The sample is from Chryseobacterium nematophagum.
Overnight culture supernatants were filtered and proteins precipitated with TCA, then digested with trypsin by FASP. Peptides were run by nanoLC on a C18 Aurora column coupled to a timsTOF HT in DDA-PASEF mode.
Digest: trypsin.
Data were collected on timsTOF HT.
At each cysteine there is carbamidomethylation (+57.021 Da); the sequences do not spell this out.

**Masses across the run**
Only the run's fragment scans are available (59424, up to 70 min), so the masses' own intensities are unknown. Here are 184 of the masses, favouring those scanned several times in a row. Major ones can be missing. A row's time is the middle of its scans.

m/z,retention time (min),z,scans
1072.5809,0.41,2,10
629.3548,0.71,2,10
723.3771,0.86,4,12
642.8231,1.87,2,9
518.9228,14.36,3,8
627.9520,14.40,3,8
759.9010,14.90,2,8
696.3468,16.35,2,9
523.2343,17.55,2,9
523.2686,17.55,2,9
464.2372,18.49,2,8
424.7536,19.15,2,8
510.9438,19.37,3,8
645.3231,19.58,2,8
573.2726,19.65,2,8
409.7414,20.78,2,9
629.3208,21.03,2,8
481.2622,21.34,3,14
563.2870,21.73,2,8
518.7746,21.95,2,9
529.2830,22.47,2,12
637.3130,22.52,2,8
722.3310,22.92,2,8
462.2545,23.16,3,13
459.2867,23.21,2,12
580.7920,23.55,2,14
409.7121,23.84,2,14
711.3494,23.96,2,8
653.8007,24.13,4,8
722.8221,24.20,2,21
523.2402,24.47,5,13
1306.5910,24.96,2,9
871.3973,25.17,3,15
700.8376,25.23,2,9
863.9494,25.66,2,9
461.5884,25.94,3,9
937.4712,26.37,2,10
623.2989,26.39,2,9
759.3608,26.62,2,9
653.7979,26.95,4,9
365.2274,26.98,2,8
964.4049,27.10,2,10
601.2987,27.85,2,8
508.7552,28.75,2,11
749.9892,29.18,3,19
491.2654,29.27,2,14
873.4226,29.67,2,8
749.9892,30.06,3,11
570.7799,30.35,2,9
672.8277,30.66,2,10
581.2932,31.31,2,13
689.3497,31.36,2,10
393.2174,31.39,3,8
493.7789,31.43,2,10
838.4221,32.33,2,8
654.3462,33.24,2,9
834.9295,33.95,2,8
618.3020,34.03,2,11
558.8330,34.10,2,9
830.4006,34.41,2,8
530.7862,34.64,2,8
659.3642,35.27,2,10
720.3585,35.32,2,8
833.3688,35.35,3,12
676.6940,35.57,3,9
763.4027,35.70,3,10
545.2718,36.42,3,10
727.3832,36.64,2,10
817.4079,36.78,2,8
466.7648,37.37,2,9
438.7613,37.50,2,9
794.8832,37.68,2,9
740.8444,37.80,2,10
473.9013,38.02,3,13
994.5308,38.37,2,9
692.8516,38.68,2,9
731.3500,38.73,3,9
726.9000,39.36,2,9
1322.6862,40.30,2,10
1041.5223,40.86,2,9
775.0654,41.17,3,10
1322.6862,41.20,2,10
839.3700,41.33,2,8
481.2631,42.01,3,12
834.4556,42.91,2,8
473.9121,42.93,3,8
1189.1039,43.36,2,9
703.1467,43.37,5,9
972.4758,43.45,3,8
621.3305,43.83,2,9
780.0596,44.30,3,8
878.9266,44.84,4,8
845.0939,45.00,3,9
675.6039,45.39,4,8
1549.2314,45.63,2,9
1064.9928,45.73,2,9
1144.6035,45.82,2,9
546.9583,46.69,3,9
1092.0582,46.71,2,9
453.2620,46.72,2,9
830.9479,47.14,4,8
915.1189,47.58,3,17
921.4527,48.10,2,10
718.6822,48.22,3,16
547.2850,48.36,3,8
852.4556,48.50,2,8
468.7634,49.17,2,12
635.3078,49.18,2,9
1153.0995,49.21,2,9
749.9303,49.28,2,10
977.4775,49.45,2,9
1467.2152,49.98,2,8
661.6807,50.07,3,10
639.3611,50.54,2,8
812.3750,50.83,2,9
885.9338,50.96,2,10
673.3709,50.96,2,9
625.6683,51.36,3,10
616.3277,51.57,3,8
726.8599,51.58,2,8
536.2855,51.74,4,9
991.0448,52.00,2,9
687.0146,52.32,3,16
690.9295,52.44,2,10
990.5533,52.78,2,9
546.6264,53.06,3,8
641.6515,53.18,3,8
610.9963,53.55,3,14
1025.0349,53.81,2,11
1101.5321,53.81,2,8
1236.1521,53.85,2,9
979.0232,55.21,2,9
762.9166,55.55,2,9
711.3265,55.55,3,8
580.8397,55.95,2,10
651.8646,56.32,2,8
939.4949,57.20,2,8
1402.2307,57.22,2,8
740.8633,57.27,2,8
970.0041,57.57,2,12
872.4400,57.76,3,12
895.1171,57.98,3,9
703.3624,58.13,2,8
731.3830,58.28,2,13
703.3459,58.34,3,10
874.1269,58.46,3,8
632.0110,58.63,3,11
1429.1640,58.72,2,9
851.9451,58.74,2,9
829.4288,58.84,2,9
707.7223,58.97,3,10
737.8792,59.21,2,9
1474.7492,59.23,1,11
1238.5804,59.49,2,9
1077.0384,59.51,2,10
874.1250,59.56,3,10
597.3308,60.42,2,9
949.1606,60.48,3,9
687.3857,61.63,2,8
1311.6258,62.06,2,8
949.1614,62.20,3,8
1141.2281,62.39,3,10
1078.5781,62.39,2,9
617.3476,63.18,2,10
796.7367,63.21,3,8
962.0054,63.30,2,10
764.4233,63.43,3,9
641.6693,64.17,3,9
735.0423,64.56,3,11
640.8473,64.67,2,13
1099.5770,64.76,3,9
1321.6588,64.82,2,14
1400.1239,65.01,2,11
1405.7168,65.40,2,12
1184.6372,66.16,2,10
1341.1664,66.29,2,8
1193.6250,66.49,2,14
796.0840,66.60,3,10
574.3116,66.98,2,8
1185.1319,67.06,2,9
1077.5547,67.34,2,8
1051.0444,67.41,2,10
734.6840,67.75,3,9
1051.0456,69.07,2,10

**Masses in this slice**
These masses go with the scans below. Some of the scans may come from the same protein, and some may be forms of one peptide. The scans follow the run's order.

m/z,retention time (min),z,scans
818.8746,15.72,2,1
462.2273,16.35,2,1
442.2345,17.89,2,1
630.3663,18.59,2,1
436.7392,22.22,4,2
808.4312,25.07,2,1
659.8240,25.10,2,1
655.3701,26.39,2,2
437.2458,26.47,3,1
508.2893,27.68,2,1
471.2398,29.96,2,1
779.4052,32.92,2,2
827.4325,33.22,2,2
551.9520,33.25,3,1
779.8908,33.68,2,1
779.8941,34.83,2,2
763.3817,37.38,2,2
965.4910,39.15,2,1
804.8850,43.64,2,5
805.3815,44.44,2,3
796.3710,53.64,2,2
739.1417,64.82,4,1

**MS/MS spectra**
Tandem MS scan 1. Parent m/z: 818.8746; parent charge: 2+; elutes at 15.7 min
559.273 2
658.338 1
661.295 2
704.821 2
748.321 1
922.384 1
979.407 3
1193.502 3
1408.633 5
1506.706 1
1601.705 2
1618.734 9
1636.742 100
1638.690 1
Rank 1: EVSKN[Deamidated]VGSSSNNEER
Confidence: 99%
From: Small ribosomal subunit protein bS1 (D1631_12990, A0A3M7L991)
Ion assignments: b5 (559.27), b6 (658.34), y5 (661.30), y13(2+) (704.82), y6 (748.32), y8 (922.38), y9 (979.41), y11 (1193.50), y13 (1408.63), p (1636.74)

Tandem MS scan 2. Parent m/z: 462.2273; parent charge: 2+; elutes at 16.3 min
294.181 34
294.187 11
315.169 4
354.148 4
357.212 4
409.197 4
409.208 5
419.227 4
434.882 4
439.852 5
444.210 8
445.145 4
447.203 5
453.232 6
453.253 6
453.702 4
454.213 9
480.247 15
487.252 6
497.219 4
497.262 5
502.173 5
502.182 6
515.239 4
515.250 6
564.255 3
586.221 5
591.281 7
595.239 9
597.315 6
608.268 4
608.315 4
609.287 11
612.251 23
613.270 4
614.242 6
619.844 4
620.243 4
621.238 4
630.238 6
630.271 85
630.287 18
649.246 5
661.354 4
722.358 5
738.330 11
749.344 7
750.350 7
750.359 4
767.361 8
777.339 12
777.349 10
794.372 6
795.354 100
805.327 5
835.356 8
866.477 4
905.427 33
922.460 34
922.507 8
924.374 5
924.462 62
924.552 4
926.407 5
Rank 1: KGEEADFK
Confidence: 99%
From: Small ribosomal subunit protein bS1 (D1631_12990, A0A3M7L991)
Ion assignments: y2 (294.18), b3 (315.17), y3 (409.21), b4 (444.21), y4 (480.25), a5 (487.25), b5 (515.25), y5-H2O (591.28), y5 (609.29), b6 (630.27), y6 (738.33), a7 (749.34), b7 (777.34), y7 (795.35)

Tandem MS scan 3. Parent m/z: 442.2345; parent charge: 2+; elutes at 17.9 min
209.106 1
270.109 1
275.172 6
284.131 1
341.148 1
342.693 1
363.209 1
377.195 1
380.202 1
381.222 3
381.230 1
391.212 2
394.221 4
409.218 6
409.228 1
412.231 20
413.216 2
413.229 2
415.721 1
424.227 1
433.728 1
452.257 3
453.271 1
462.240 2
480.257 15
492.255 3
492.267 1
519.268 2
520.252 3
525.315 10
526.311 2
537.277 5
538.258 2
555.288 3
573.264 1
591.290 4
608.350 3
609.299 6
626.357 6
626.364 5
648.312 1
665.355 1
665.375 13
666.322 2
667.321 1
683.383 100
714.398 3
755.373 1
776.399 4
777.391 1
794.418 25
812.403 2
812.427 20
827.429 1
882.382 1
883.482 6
Rank 1: AEGTIHAGK
Confidence: 98%
From: Small ribosomal subunit protein bS1 (D1631_12990, A0A3M7L991)
Ion assignments: y3 (275.17), b4-H2O (341.15), y4-H2O (394.22), internal GTIH (409.22), y4 (412.23), y5 (525.32), b6-H2O (591.29), y6-H2O (608.35), b6 (609.30), y6 (626.36), y7-H2O (665.38), y7 (683.38), y8-H2O (794.42), y8 (812.43)

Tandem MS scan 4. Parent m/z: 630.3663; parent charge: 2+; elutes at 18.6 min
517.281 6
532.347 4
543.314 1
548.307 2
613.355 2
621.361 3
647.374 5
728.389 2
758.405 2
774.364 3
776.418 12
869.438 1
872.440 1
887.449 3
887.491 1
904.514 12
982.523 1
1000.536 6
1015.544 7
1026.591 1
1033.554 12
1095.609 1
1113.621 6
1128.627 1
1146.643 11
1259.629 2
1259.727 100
Rank 1: LLEKEDGSKIK
Confidence: 99%
From: Small ribosomal subunit protein bS1 (D1631_12990, A0A3M7L991)
Ion assignments: y9(2+) (517.28), y5 (532.35), b10-H2O(2+) (548.31), b5 (613.36), p-H2O(2+) (621.36), y6 (647.37), b6 (728.39), y7-H2O (758.41), y7 (776.42), b8 (872.44), y8-NH3 (887.49), y8 (904.51), b9-H2O (982.52), b9 (1000.54), y9-H2O (1015.54), y9 (1033.55), b10-H2O (1095.61), b10 (1113.62), y10-H2O (1128.63), y10 (1146.64), p (1259.73)

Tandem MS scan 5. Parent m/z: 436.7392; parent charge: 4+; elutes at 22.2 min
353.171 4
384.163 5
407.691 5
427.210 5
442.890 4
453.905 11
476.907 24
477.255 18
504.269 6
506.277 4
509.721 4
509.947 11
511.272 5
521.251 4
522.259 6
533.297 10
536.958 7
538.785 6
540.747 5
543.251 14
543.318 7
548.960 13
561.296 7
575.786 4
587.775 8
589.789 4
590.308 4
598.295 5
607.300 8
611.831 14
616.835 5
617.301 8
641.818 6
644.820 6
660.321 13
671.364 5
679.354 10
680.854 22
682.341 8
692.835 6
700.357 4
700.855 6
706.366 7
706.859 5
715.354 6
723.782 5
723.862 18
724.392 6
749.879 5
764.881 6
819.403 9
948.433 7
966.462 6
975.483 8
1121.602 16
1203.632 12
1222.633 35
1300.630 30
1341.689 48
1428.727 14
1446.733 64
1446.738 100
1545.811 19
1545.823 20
Rank 1: VVVSHTGIFRDEEKK
Confidence: 99%
From: Small ribosomal subunit protein bS1 (D1631_12990, A0A3M7L991)
Ion assignments: y11(3+) (453.91), y4 (533.30), y14(3+) (548.96), y9(2+) (561.30), y10(2+) (611.83), y12-NH3(2+) (715.35), y12(2+) (723.86), y13-NH3(2+) (764.88), y9 (1121.60), y10 (1222.63), y11-H2O (1341.69), y12-H2O (1428.73), y12 (1446.73), y13 (1545.81)

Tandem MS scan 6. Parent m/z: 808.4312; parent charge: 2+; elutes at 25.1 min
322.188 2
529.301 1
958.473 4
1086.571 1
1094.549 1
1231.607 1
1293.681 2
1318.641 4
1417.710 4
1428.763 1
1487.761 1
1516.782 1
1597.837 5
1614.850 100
Compared with scan 5, this peptide measures about 128.08 Da lighter. Shifted by that mass: that scan's y10 to 1094.55 (y9 here), y12 to 1318.64 (y11 here), y13 to 1417.71 (y12 here).
Rank 1: VVVSHTGIFRDEEK
Confidence: 90%
From: Small ribosomal subunit protein bS1 (D1631_12990, A0A3M7L991)
Ion assignments: y9 (1094.55), y10 (1231.61), y11 (1318.64), y12 (1417.71), y13 (1516.78)

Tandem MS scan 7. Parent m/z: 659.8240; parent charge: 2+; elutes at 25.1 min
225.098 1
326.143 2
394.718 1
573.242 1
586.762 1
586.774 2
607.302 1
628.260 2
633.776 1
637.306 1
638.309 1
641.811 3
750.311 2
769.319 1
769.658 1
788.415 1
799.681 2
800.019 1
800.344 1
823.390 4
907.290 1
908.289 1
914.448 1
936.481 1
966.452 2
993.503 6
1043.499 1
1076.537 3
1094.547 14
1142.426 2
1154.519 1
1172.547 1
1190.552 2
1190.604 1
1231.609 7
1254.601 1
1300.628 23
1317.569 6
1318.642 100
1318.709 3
Rank 1: SHTGIFRDEEK
Confidence: 99%
From: Small ribosomal subunit protein bS1 (D1631_12990, A0A3M7L991)
Ion assignments: b2 (225.10), b3 (326.14), b10(2+) (586.77), y10-H2O(2+) (607.30), y6 (823.39), b8 (914.45), y7 (936.48), y8 (993.50), b9 (1043.50), y9-H2O (1076.54), y9 (1094.55), b10-H2O (1154.52), b10 (1172.55), y10 (1231.61), p (1318.64)

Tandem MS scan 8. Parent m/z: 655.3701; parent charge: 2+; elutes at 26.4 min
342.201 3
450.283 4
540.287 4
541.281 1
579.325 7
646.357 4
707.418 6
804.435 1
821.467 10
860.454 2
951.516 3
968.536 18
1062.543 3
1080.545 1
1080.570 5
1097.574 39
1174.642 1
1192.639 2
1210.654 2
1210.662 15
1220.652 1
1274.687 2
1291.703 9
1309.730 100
Rank 1: VIEFNKEFKR
Confidence: 99%
From: Small ribosomal subunit protein bS1 (D1631_12990, A0A3M7L991)
Ion assignments: b3 (342.20), y3 (450.28), y8-H2O(2+) (540.29), y4 (579.33), p-H2O(2+) (646.36), y5 (707.42), y6-NH3 (804.44), y6 (821.47), b7 (860.45), y7-NH3 (951.52), y7 (968.54), y8-NH3 (1080.55), y8 (1097.57), y9-H2O (1192.64), y9 (1210.65), p (1309.73)

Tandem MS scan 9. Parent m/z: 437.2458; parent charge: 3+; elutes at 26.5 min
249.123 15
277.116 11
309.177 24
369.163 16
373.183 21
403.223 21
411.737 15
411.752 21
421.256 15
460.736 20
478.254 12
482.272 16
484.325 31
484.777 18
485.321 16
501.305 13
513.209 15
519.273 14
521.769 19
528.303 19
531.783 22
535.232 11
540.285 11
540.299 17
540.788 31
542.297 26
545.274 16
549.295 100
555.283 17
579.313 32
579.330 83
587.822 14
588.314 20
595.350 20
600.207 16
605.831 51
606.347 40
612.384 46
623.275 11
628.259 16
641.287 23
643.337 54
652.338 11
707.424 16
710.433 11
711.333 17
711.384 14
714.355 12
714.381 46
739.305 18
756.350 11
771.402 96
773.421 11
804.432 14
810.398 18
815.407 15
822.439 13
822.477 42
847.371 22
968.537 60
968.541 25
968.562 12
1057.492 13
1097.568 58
The same neutral mass as scan 8, at another charge and at about the same time. Shared peaks include scan 8's y4, y5 and y7.
Rank 1: VIEFNKEFKR
Confidence: 99%
From: Small ribosomal subunit protein bS1 (D1631_12990, A0A3M7L991)
Ion assignments: y7(2+) (484.78), y8-H2O(2+) (540.29), y8(2+) (549.30), y4 (579.33), y9(2+) (605.83), y5 (707.42), b6-NH3 (714.38), y6-NH3 (804.43), y7 (968.54)

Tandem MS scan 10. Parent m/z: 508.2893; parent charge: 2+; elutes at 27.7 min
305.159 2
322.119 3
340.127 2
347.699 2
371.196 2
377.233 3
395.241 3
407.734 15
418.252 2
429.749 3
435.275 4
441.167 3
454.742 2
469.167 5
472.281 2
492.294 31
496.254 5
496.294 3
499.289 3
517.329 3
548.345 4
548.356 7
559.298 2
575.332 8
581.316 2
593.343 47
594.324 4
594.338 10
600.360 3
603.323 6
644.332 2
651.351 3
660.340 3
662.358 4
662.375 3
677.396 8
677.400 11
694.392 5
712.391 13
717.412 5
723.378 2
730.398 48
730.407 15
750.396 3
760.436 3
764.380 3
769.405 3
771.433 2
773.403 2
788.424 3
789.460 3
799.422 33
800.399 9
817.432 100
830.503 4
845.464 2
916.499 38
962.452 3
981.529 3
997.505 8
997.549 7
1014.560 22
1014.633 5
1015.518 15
Rank 1: VVSHTGIFR
Confidence: 99%
From: Small ribosomal subunit protein bS1 (D1631_12990, A0A3M7L991)
Ion assignments: y2-NH3 (305.16), b7(2+) (347.70), y3-NH3 (418.25), y3 (435.28), y4 (492.29), p-H2O(2+) (499.29), y5-H2O (575.33), b6 (581.32), y5 (593.34), b7 (694.39), y6-H2O (712.39), y6 (730.40), y7-H2O (799.42), y7-NH3 (800.40), y7 (817.43), y8 (916.50)

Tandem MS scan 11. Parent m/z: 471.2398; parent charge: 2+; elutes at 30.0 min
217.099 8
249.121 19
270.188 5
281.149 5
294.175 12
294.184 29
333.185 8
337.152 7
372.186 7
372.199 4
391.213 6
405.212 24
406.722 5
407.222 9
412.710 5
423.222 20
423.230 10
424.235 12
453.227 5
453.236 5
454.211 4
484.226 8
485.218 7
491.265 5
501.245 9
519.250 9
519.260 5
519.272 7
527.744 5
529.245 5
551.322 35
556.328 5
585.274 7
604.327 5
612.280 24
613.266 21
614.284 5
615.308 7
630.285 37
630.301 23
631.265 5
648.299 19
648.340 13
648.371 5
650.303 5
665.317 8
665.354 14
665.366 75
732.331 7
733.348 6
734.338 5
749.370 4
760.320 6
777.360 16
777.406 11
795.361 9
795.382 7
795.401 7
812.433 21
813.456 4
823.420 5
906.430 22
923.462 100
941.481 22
Rank 1: EFNKEFK
Confidence: 99%
From: Small ribosomal subunit protein bS1 (D1631_12990, A0A3M7L991)
Ion assignments: a2 (249.12), y2 (294.18), y5(2+) (333.19), internal NKE (372.19), y3-H2O (405.21), y6(2+) (406.72), y3 (423.22), a4 (491.27), b4-H2O (501.25), b4 (519.26), y4 (551.32), b5-H2O (630.29), b5-NH3 (631.27), b5 (648.30), y5-NH3 (648.34), y5 (665.37), b6-H2O (777.36), b6 (795.36), y6-NH3 (795.40), y6 (812.43), p (941.48)

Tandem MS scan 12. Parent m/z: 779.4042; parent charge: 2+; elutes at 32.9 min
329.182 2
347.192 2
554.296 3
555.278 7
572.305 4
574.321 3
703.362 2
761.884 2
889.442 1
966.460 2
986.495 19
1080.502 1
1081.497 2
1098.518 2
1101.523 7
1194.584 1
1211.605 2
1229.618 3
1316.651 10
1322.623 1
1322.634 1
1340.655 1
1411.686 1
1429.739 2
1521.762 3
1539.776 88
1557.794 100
Rank 1: QLSKDPWENIEAK
Confidence: 99%
From: Small ribosomal subunit protein bS1 (D1631_12990, A0A3M7L991)
Ion assignments: b3 (329.18), y3 (347.19), b5-H2O (554.30), b5-NH3 (555.28), b5 (572.31), y5 (574.32), y6 (703.36), y7 (889.44), b8-H2O (966.46), y8 (986.50), b9-H2O (1080.50), b9-NH3 (1081.50), b9 (1098.52), y9 (1101.52), b10-NH3 (1194.58), b10 (1211.61), y10 (1229.62), y11 (1316.65), b11-H2O (1322.63), b11 (1340.66), b12 (1411.69), y12 (1429.74), p (1557.79)

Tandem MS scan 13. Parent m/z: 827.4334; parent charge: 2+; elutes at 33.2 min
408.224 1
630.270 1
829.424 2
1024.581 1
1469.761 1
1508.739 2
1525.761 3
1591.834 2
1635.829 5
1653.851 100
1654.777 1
Against scan 2, this peptide measures about 730.41 Da heavier. The peaks in common include that scan's b6. Shifted by that mass: that scan's y2 to 1024.58 (y8 here), y7 to 1525.76 (y13 here).
Rank 1: KGEEADFKVIEFNK
Confidence: 60%
From: Small ribosomal subunit protein bS1 (D1631_12990, A0A3M7L991), if the peptide is right
Ion assignments: y3 (408.22), b6 (630.27), y8 (1024.58), y13-NH3 (1508.74), y13 (1525.76), p (1653.85)

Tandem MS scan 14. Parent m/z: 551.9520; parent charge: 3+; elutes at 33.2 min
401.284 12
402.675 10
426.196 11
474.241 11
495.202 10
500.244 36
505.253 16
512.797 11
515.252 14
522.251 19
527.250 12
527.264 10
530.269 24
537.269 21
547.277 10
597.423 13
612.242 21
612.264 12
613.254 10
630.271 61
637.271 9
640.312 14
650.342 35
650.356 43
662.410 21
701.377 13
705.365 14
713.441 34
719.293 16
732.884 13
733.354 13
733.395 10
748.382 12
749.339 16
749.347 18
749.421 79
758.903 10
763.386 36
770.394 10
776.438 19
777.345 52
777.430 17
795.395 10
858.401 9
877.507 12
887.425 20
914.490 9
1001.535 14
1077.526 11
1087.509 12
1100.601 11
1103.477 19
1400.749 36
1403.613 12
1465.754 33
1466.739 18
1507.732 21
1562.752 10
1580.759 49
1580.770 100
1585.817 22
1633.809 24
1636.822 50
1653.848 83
Against scan 2, the neutral mass is about 730.39 Da heavier. The peaks in common include scan 2's b5, b6 and b7.
Rank 1: KGEEADFKVIEFNK
Confidence: 99%
From: Small ribosomal subunit protein bS1 (D1631_12990, A0A3M7L991)
Ion assignments: b4-H2O (426.20), y8(2+) (512.80), b5 (515.25), y4 (537.27), b6-H2O (612.26), b6-NH3 (613.25), b6 (630.27), y5 (650.36), a7 (749.35), y6 (749.42), y13(2+) (763.39), b7 (777.35), y7 (877.51), b8-H2O (887.43), b13 (1507.73), p (1653.85)

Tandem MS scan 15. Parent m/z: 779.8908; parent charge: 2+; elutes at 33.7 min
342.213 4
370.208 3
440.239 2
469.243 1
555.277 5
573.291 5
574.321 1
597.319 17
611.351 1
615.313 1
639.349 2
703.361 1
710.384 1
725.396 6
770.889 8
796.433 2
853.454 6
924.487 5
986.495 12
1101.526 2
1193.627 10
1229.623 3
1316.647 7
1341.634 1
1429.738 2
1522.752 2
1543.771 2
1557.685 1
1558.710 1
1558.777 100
Compared with scan 12, the neutral mass is about 0.97 Da heavier. Recurring here: scan 12's y5, y6, y8, y9, y10, y11 and y12. Moved by the same mass: scan 12's b5 to 573.29, b11 to 1341.63.
Rank 1: Q[Deamidated]LSKDPWENIEAK
Confidence: 99%
From: Small ribosomal subunit protein bS1 (D1631_12990, A0A3M7L991)
Ion assignments: b5-H2O (555.28), b5 (573.29), y5 (574.32), y10(2+) (615.31), y6 (703.36), p-H2O(2+) (770.89), y8 (986.50), y9 (1101.53), y10 (1229.62), y11 (1316.65), b11 (1341.63), y12 (1429.74), p (1558.78)

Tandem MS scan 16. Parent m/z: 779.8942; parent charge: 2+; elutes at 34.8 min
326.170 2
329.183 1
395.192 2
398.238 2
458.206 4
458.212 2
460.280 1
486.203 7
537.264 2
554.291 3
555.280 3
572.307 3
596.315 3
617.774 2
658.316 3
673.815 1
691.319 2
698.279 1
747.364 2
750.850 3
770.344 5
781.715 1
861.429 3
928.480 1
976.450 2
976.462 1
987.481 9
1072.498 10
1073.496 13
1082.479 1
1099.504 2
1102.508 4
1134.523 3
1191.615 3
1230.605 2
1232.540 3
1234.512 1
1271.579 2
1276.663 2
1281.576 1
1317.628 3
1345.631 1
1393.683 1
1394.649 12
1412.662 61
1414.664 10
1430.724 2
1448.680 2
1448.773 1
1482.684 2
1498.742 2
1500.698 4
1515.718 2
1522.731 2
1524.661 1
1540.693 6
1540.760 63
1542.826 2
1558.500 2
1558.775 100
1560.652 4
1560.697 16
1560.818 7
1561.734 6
Against scan 12, the neutral mass is about 0.98 Da heavier. Shared peaks include that scan's b3 and b5. Moved by the same mass: that scan's b9 to 1099.50, b12 to 1412.66, y8 to 987.48, y9 to 1102.51, y10 to 1230.61.
Rank 1: QLSKDPWEN[Deamidated]IEAK
Confidence: 90%
From: Small ribosomal subunit protein bS1 (D1631_12990, A0A3M7L991)
Ion assignments: b3 (329.18), y4 (460.28), b5-H2O (554.29), b5-NH3 (555.28), b5 (572.31), y8 (987.48), b9-NH3 (1082.48), b9 (1099.50), y9 (1102.51), y10 (1230.61), y11 (1317.63), b12-H2O (1394.65), b12 (1412.66), y12 (1430.72), p (1558.78)

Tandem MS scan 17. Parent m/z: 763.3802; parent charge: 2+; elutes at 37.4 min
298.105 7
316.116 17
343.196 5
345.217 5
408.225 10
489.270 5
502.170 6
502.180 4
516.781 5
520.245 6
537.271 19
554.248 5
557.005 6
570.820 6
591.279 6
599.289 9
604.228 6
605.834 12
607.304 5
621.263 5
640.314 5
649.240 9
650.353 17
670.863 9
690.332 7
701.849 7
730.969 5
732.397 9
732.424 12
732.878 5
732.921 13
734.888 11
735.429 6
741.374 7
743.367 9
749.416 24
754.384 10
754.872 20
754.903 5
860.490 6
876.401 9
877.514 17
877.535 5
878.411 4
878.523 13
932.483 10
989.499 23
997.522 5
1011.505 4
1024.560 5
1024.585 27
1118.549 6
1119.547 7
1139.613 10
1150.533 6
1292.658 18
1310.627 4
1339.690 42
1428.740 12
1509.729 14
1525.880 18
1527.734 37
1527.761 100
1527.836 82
Relative to scan 14, this peptide measures about 128.09 Da lighter. The peaks in common include scan 14's y4, y5, y6 and y7. Shifted by that mass: scan 14's b6 to 502.18 (b5 here).
Rank 1: GEEADFKVIEFNK
Confidence: 99%
From: Small ribosomal subunit protein bS1 (D1631_12990, A0A3M7L991)
Ion assignments: b3-H2O (298.11), b3 (316.12), y3 (408.23), internal VIEF (489.27), b5 (502.18), y4-NH3 (520.25), y4 (537.27), y10(2+) (605.83), b6 (649.24), y5 (650.35), b12(2+) (690.33), y6-NH3 (732.40), y6 (749.42), p-H2O(2+) (754.38), p-NH3(2+) (754.87), y7-NH3 (860.49), b8 (876.40), y7 (877.51), y7 isotope (878.52), b9 (989.50), y8 (1024.59), b10 (1118.55), b10 isotope (1119.55), y9 (1139.61), y11 (1339.69)

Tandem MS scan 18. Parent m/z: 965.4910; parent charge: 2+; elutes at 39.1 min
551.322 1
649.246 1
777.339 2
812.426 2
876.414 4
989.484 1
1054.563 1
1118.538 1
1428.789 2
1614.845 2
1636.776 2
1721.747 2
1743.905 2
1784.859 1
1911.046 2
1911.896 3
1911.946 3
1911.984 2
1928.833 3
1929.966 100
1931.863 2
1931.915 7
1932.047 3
Against scan 17, this peptide measures about 404.22 Da heavier. The peaks in common include that scan's b6, b8, b9 and b10. Shifted by that mass: scan 17's y5 to 1054.56 (y8 here), y8 to 1428.79 (y11 here), y11 to 1743.91 (y14 here).
Rank 1: GEEADFKVIEFNKEFK
Confidence: 90%
From: Small ribosomal subunit protein bS1 (D1631_12990, A0A3M7L991)
Ion assignments: y4 (551.32), b6 (649.25), b7 (777.34), y6 (812.43), b8 (876.41), b9 (989.48), y8 (1054.56), b10 (1118.54), y11 (1428.79), y13 (1614.85), b14 (1636.78), y14 (1743.91), p (1929.97)

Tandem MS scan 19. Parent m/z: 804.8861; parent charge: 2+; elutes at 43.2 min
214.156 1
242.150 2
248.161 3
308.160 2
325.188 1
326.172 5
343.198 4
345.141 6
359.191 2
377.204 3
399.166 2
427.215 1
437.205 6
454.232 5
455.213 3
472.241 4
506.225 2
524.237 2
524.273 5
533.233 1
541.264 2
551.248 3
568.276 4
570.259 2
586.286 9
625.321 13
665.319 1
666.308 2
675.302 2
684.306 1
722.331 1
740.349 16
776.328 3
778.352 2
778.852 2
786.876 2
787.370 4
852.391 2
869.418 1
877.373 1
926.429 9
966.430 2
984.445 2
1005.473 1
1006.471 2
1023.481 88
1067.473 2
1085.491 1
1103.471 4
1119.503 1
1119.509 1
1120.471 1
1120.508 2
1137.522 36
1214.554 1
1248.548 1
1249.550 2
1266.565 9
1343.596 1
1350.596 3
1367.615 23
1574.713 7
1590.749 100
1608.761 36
Rank 1: QLTENPWDTFETK
Confidence: 99%
From: Small ribosomal subunit protein bS1 (D1631_12990, A0A3M7L991)
Ion assignments: a2 (214.16), b2 (242.15), y2 (248.16), b3-H2O (325.19), b3-NH3 (326.17), b3 (343.20), internal TEN (345.14), y3-H2O (359.19), y3 (377.20), internal PWD (399.17), b4-H2O (454.23), b4-NH3 (455.21), b4 (472.24), y4 (524.27), b5-H2O (568.28), b5 (586.29), y5 (625.32), b6-NH3 (666.31), y11-H2O(2+) (675.30), y11(2+) (684.31), y6-H2O (722.33), y6 (740.35), internal PWDTFE (776.33), b7-NH3 (852.39), b7 (869.42), y7 (926.43), b8-H2O (966.43), b8 (984.45), y8-H2O (1005.47), y8 (1023.48), b9-H2O (1067.47), b9 (1085.49), y9-H2O (1119.51), y9 (1137.52), b10-H2O (1214.55), y10-H2O (1248.55), y10-NH3 (1249.55), y10 (1266.57), b11-H2O (1343.60), y11-NH3 (1350.60), y11 (1367.62), p (1608.76)

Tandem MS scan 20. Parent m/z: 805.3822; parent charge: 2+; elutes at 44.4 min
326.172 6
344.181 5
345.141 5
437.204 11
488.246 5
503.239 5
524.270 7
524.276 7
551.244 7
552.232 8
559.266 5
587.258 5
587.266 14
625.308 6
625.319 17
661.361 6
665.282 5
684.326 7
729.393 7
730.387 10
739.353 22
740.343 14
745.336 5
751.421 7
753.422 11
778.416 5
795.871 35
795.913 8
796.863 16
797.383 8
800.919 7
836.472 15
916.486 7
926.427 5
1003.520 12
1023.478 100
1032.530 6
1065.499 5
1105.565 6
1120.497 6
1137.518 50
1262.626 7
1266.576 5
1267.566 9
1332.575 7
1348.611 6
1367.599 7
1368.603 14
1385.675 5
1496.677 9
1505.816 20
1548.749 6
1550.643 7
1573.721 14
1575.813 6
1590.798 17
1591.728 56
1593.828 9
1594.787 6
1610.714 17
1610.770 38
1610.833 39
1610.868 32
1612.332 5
Compared with scan 19, the neutral mass is about 0.99 Da heavier. The peaks in common include scan 19's y4, y5, y6, y7, y8, y9, y10 and y11. Moved by the same mass: scan 19's b3 to 344.18, b5 to 587.27.
Rank 1: Q[Deamidated]LTENPWDTFETK
Confidence: 95%
From: Small ribosomal subunit protein bS1 (D1631_12990, A0A3M7L991)
Ion assignments: b3-H2O (326.17), b3 (344.18), internal TEN (345.14), y8-H2O(2+) (503.24), y4 (524.27), b5 (587.27), y5 (625.32), b6 (684.33), y6 (740.34), p-NH3(2+) (796.86), y7 (926.43), y8 (1023.48), y9-NH3 (1120.50), y9 (1137.52), y10 (1266.58), y11 (1367.60)

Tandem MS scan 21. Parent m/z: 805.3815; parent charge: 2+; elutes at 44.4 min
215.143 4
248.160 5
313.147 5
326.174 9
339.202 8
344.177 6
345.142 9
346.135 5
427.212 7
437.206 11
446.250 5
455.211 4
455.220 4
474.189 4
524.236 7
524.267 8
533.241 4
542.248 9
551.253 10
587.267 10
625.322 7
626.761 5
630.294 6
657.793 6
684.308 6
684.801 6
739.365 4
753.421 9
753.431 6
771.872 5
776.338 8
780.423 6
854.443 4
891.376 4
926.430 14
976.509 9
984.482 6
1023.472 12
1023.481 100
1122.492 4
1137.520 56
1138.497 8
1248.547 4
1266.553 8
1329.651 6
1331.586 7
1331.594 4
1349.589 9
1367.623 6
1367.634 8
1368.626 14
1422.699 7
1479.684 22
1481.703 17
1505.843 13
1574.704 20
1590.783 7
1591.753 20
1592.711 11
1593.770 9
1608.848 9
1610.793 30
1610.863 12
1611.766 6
The same precursor as scan 20 and at about the same time. Recurring here: scan 20's b5, y4, y5, y7, y8, y9, y10 and y11.
Rank 1: Q[Deamidated]LTENPWDTFETK
Confidence: 65%
Alternatives: QLTENPWDTFETK selected as M+1 - 35%
Either deamidation, or the instrument picked a heavier isotope.
From: Small ribosomal subunit protein bS1 (D1631_12990, A0A3M7L991)
Ion assignments, taking the likeliest candidate: a2 (215.14), y2 (248.16), b3-H2O (326.17), b3 (344.18), internal TEN (345.14), b4-H2O (455.21), y4 (524.27), b5 (587.27), y5 (625.32), b6 (684.31), y7 (926.43), y8 (1023.48), y9 (1137.52), y10-H2O (1248.55), y10 (1266.55), y11-H2O (1349.59), y11 (1367.62)

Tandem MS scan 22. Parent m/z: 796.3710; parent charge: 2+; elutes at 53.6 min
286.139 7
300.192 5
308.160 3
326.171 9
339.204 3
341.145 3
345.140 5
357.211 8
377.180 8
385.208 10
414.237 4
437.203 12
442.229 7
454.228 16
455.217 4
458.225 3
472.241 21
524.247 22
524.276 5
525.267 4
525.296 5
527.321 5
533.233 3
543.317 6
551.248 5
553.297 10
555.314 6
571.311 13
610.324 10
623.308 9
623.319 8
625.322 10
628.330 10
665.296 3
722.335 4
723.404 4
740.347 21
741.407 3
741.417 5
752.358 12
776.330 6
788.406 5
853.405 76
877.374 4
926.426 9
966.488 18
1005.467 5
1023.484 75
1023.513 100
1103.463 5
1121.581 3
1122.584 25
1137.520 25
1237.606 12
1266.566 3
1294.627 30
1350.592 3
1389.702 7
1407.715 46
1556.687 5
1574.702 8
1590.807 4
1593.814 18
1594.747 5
Against scan 19, the neutral mass is about 17.03 Da lighter. The peaks in common include scan 19's y4, y5, y6, y7, y8, y9 and y10. Shifted by that mass: that scan's b3 to 326.17, b4 to 455.22.
Rank 1: [Gln->pyro-Glu]-QLTENPWDTFETK
Confidence: 99%
From: Small ribosomal subunit protein bS1 (D1631_12990, A0A3M7L991)
Ion assignments: b3-H2O (308.16), b3 (326.17), internal ENP (341.15), internal TEN (345.14), b4-H2O (437.20), b4 (455.22), internal LTEN (458.23), y4 (524.28), b5-H2O (551.25), y5 (625.32), y6-H2O (722.34), y6 (740.35), internal PWDTFE (776.33), y7 (926.43), y8-H2O (1005.47), y8 (1023.48), y9 (1137.52), y10 (1266.57), y11-NH3 (1350.59)

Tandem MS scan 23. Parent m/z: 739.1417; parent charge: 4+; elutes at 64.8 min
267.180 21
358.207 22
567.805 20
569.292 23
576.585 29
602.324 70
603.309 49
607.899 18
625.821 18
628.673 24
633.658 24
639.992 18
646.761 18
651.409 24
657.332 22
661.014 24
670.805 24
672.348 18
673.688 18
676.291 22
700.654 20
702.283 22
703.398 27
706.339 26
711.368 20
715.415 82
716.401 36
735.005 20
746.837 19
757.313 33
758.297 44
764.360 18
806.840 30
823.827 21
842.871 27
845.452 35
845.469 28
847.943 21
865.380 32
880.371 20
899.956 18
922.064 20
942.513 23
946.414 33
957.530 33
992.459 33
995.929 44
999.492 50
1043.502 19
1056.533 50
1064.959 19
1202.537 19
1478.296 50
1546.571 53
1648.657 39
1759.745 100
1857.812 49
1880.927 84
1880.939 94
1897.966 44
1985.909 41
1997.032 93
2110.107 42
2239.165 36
Rank 1: IKHPSEFCAVGDKLDVTVLELDIQAR
Confidence: 60%
From: Small ribosomal subunit protein bS1 (D1631_12990, A0A3M7L991), if the peptide is right
Ion assignments: y6(2+) (358.21), y5 (602.32), y6 (715.42), y17(2+) (942.51), y8 (957.53), b17-NH3 (1880.93), b17 (1897.97), b18 (1997.03), b19 (2110.11), b20 (2239.17)

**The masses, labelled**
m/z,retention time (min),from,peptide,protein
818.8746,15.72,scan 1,EVSKN[Deamidated]VGSSSNNEER,Small ribosomal subunit protein bS1 (A0A3M7L991)
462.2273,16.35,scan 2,KGEEADFK,Small ribosomal subunit protein bS1 (A0A3M7L991)
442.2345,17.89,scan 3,AEGTIHAGK,Small ribosomal subunit protein bS1 (A0A3M7L991)
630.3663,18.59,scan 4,LLEKEDGSKIK,Small ribosomal subunit protein bS1 (A0A3M7L991)
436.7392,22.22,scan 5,VVVSHTGIFRDEEKK,Small ribosomal subunit protein bS1 (A0A3M7L991)
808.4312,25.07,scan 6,VVVSHTGIFRDEEK,Small ribosomal subunit protein bS1 (A0A3M7L991)
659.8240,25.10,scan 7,SHTGIFRDEEK,Small ribosomal subunit protein bS1 (A0A3M7L991)
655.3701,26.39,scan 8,VIEFNKEFKR,Small ribosomal subunit protein bS1 (A0A3M7L991)
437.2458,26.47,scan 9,VIEFNKEFKR,Small ribosomal subunit protein bS1 (A0A3M7L991)
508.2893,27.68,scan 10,VVSHTGIFR,Small ribosomal subunit protein bS1 (A0A3M7L991)
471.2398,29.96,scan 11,EFNKEFK,Small ribosomal subunit protein bS1 (A0A3M7L991)
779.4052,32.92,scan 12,QLSKDPWENIEAK,Small ribosomal subunit protein bS1 (A0A3M7L991)
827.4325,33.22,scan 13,KGEEADFKVIEFNK (uncertain),"Small ribosomal subunit protein bS1 (A0A3M7L991), if the peptide is right"
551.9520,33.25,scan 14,KGEEADFKVIEFNK,Small ribosomal subunit protein bS1 (A0A3M7L991)
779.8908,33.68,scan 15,Q[Deamidated]LSKDPWENIEAK,Small ribosomal subunit protein bS1 (A0A3M7L991)
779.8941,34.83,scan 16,QLSKDPWEN[Deamidated]IEAK,Small ribosomal subunit protein bS1 (A0A3M7L991)
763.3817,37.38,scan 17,GEEADFKVIEFNK,Small ribosomal subunit protein bS1 (A0A3M7L991)
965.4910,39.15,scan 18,GEEADFKVIEFNKEFK,Small ribosomal subunit protein bS1 (A0A3M7L991)
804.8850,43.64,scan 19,QLTENPWDTFETK,Small ribosomal subunit protein bS1 (A0A3M7L991)
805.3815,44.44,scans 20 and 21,Q[Deamidated]LTENPWDTFETK,Small ribosomal subunit protein bS1 (A0A3M7L991)
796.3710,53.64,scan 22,[Gln->pyro-Glu]-QLTENPWDTFETK,Small ribosomal subunit protein bS1 (A0A3M7L991)
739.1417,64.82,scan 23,IKHPSEFCAVGDKLDVTVLELDIQAR (uncertain),"Small ribosomal subunit protein bS1 (A0A3M7L991), if the peptide is right"

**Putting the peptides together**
- Scans 1, 2, 3, 4, 5, 6, 7, 8, 9, 10, 11, 12, 14, 15, 16, 17, 18, 19, 20, 21 and 22: 15 peptides of Small ribosomal subunit protein bS1 (D1631_12990, A0A3M7L991). These scans cover residues 379-391, 466-478, 480-488, 514-557 and 561-575 of its 595 residues. Scans 13 and 23 may belong here too.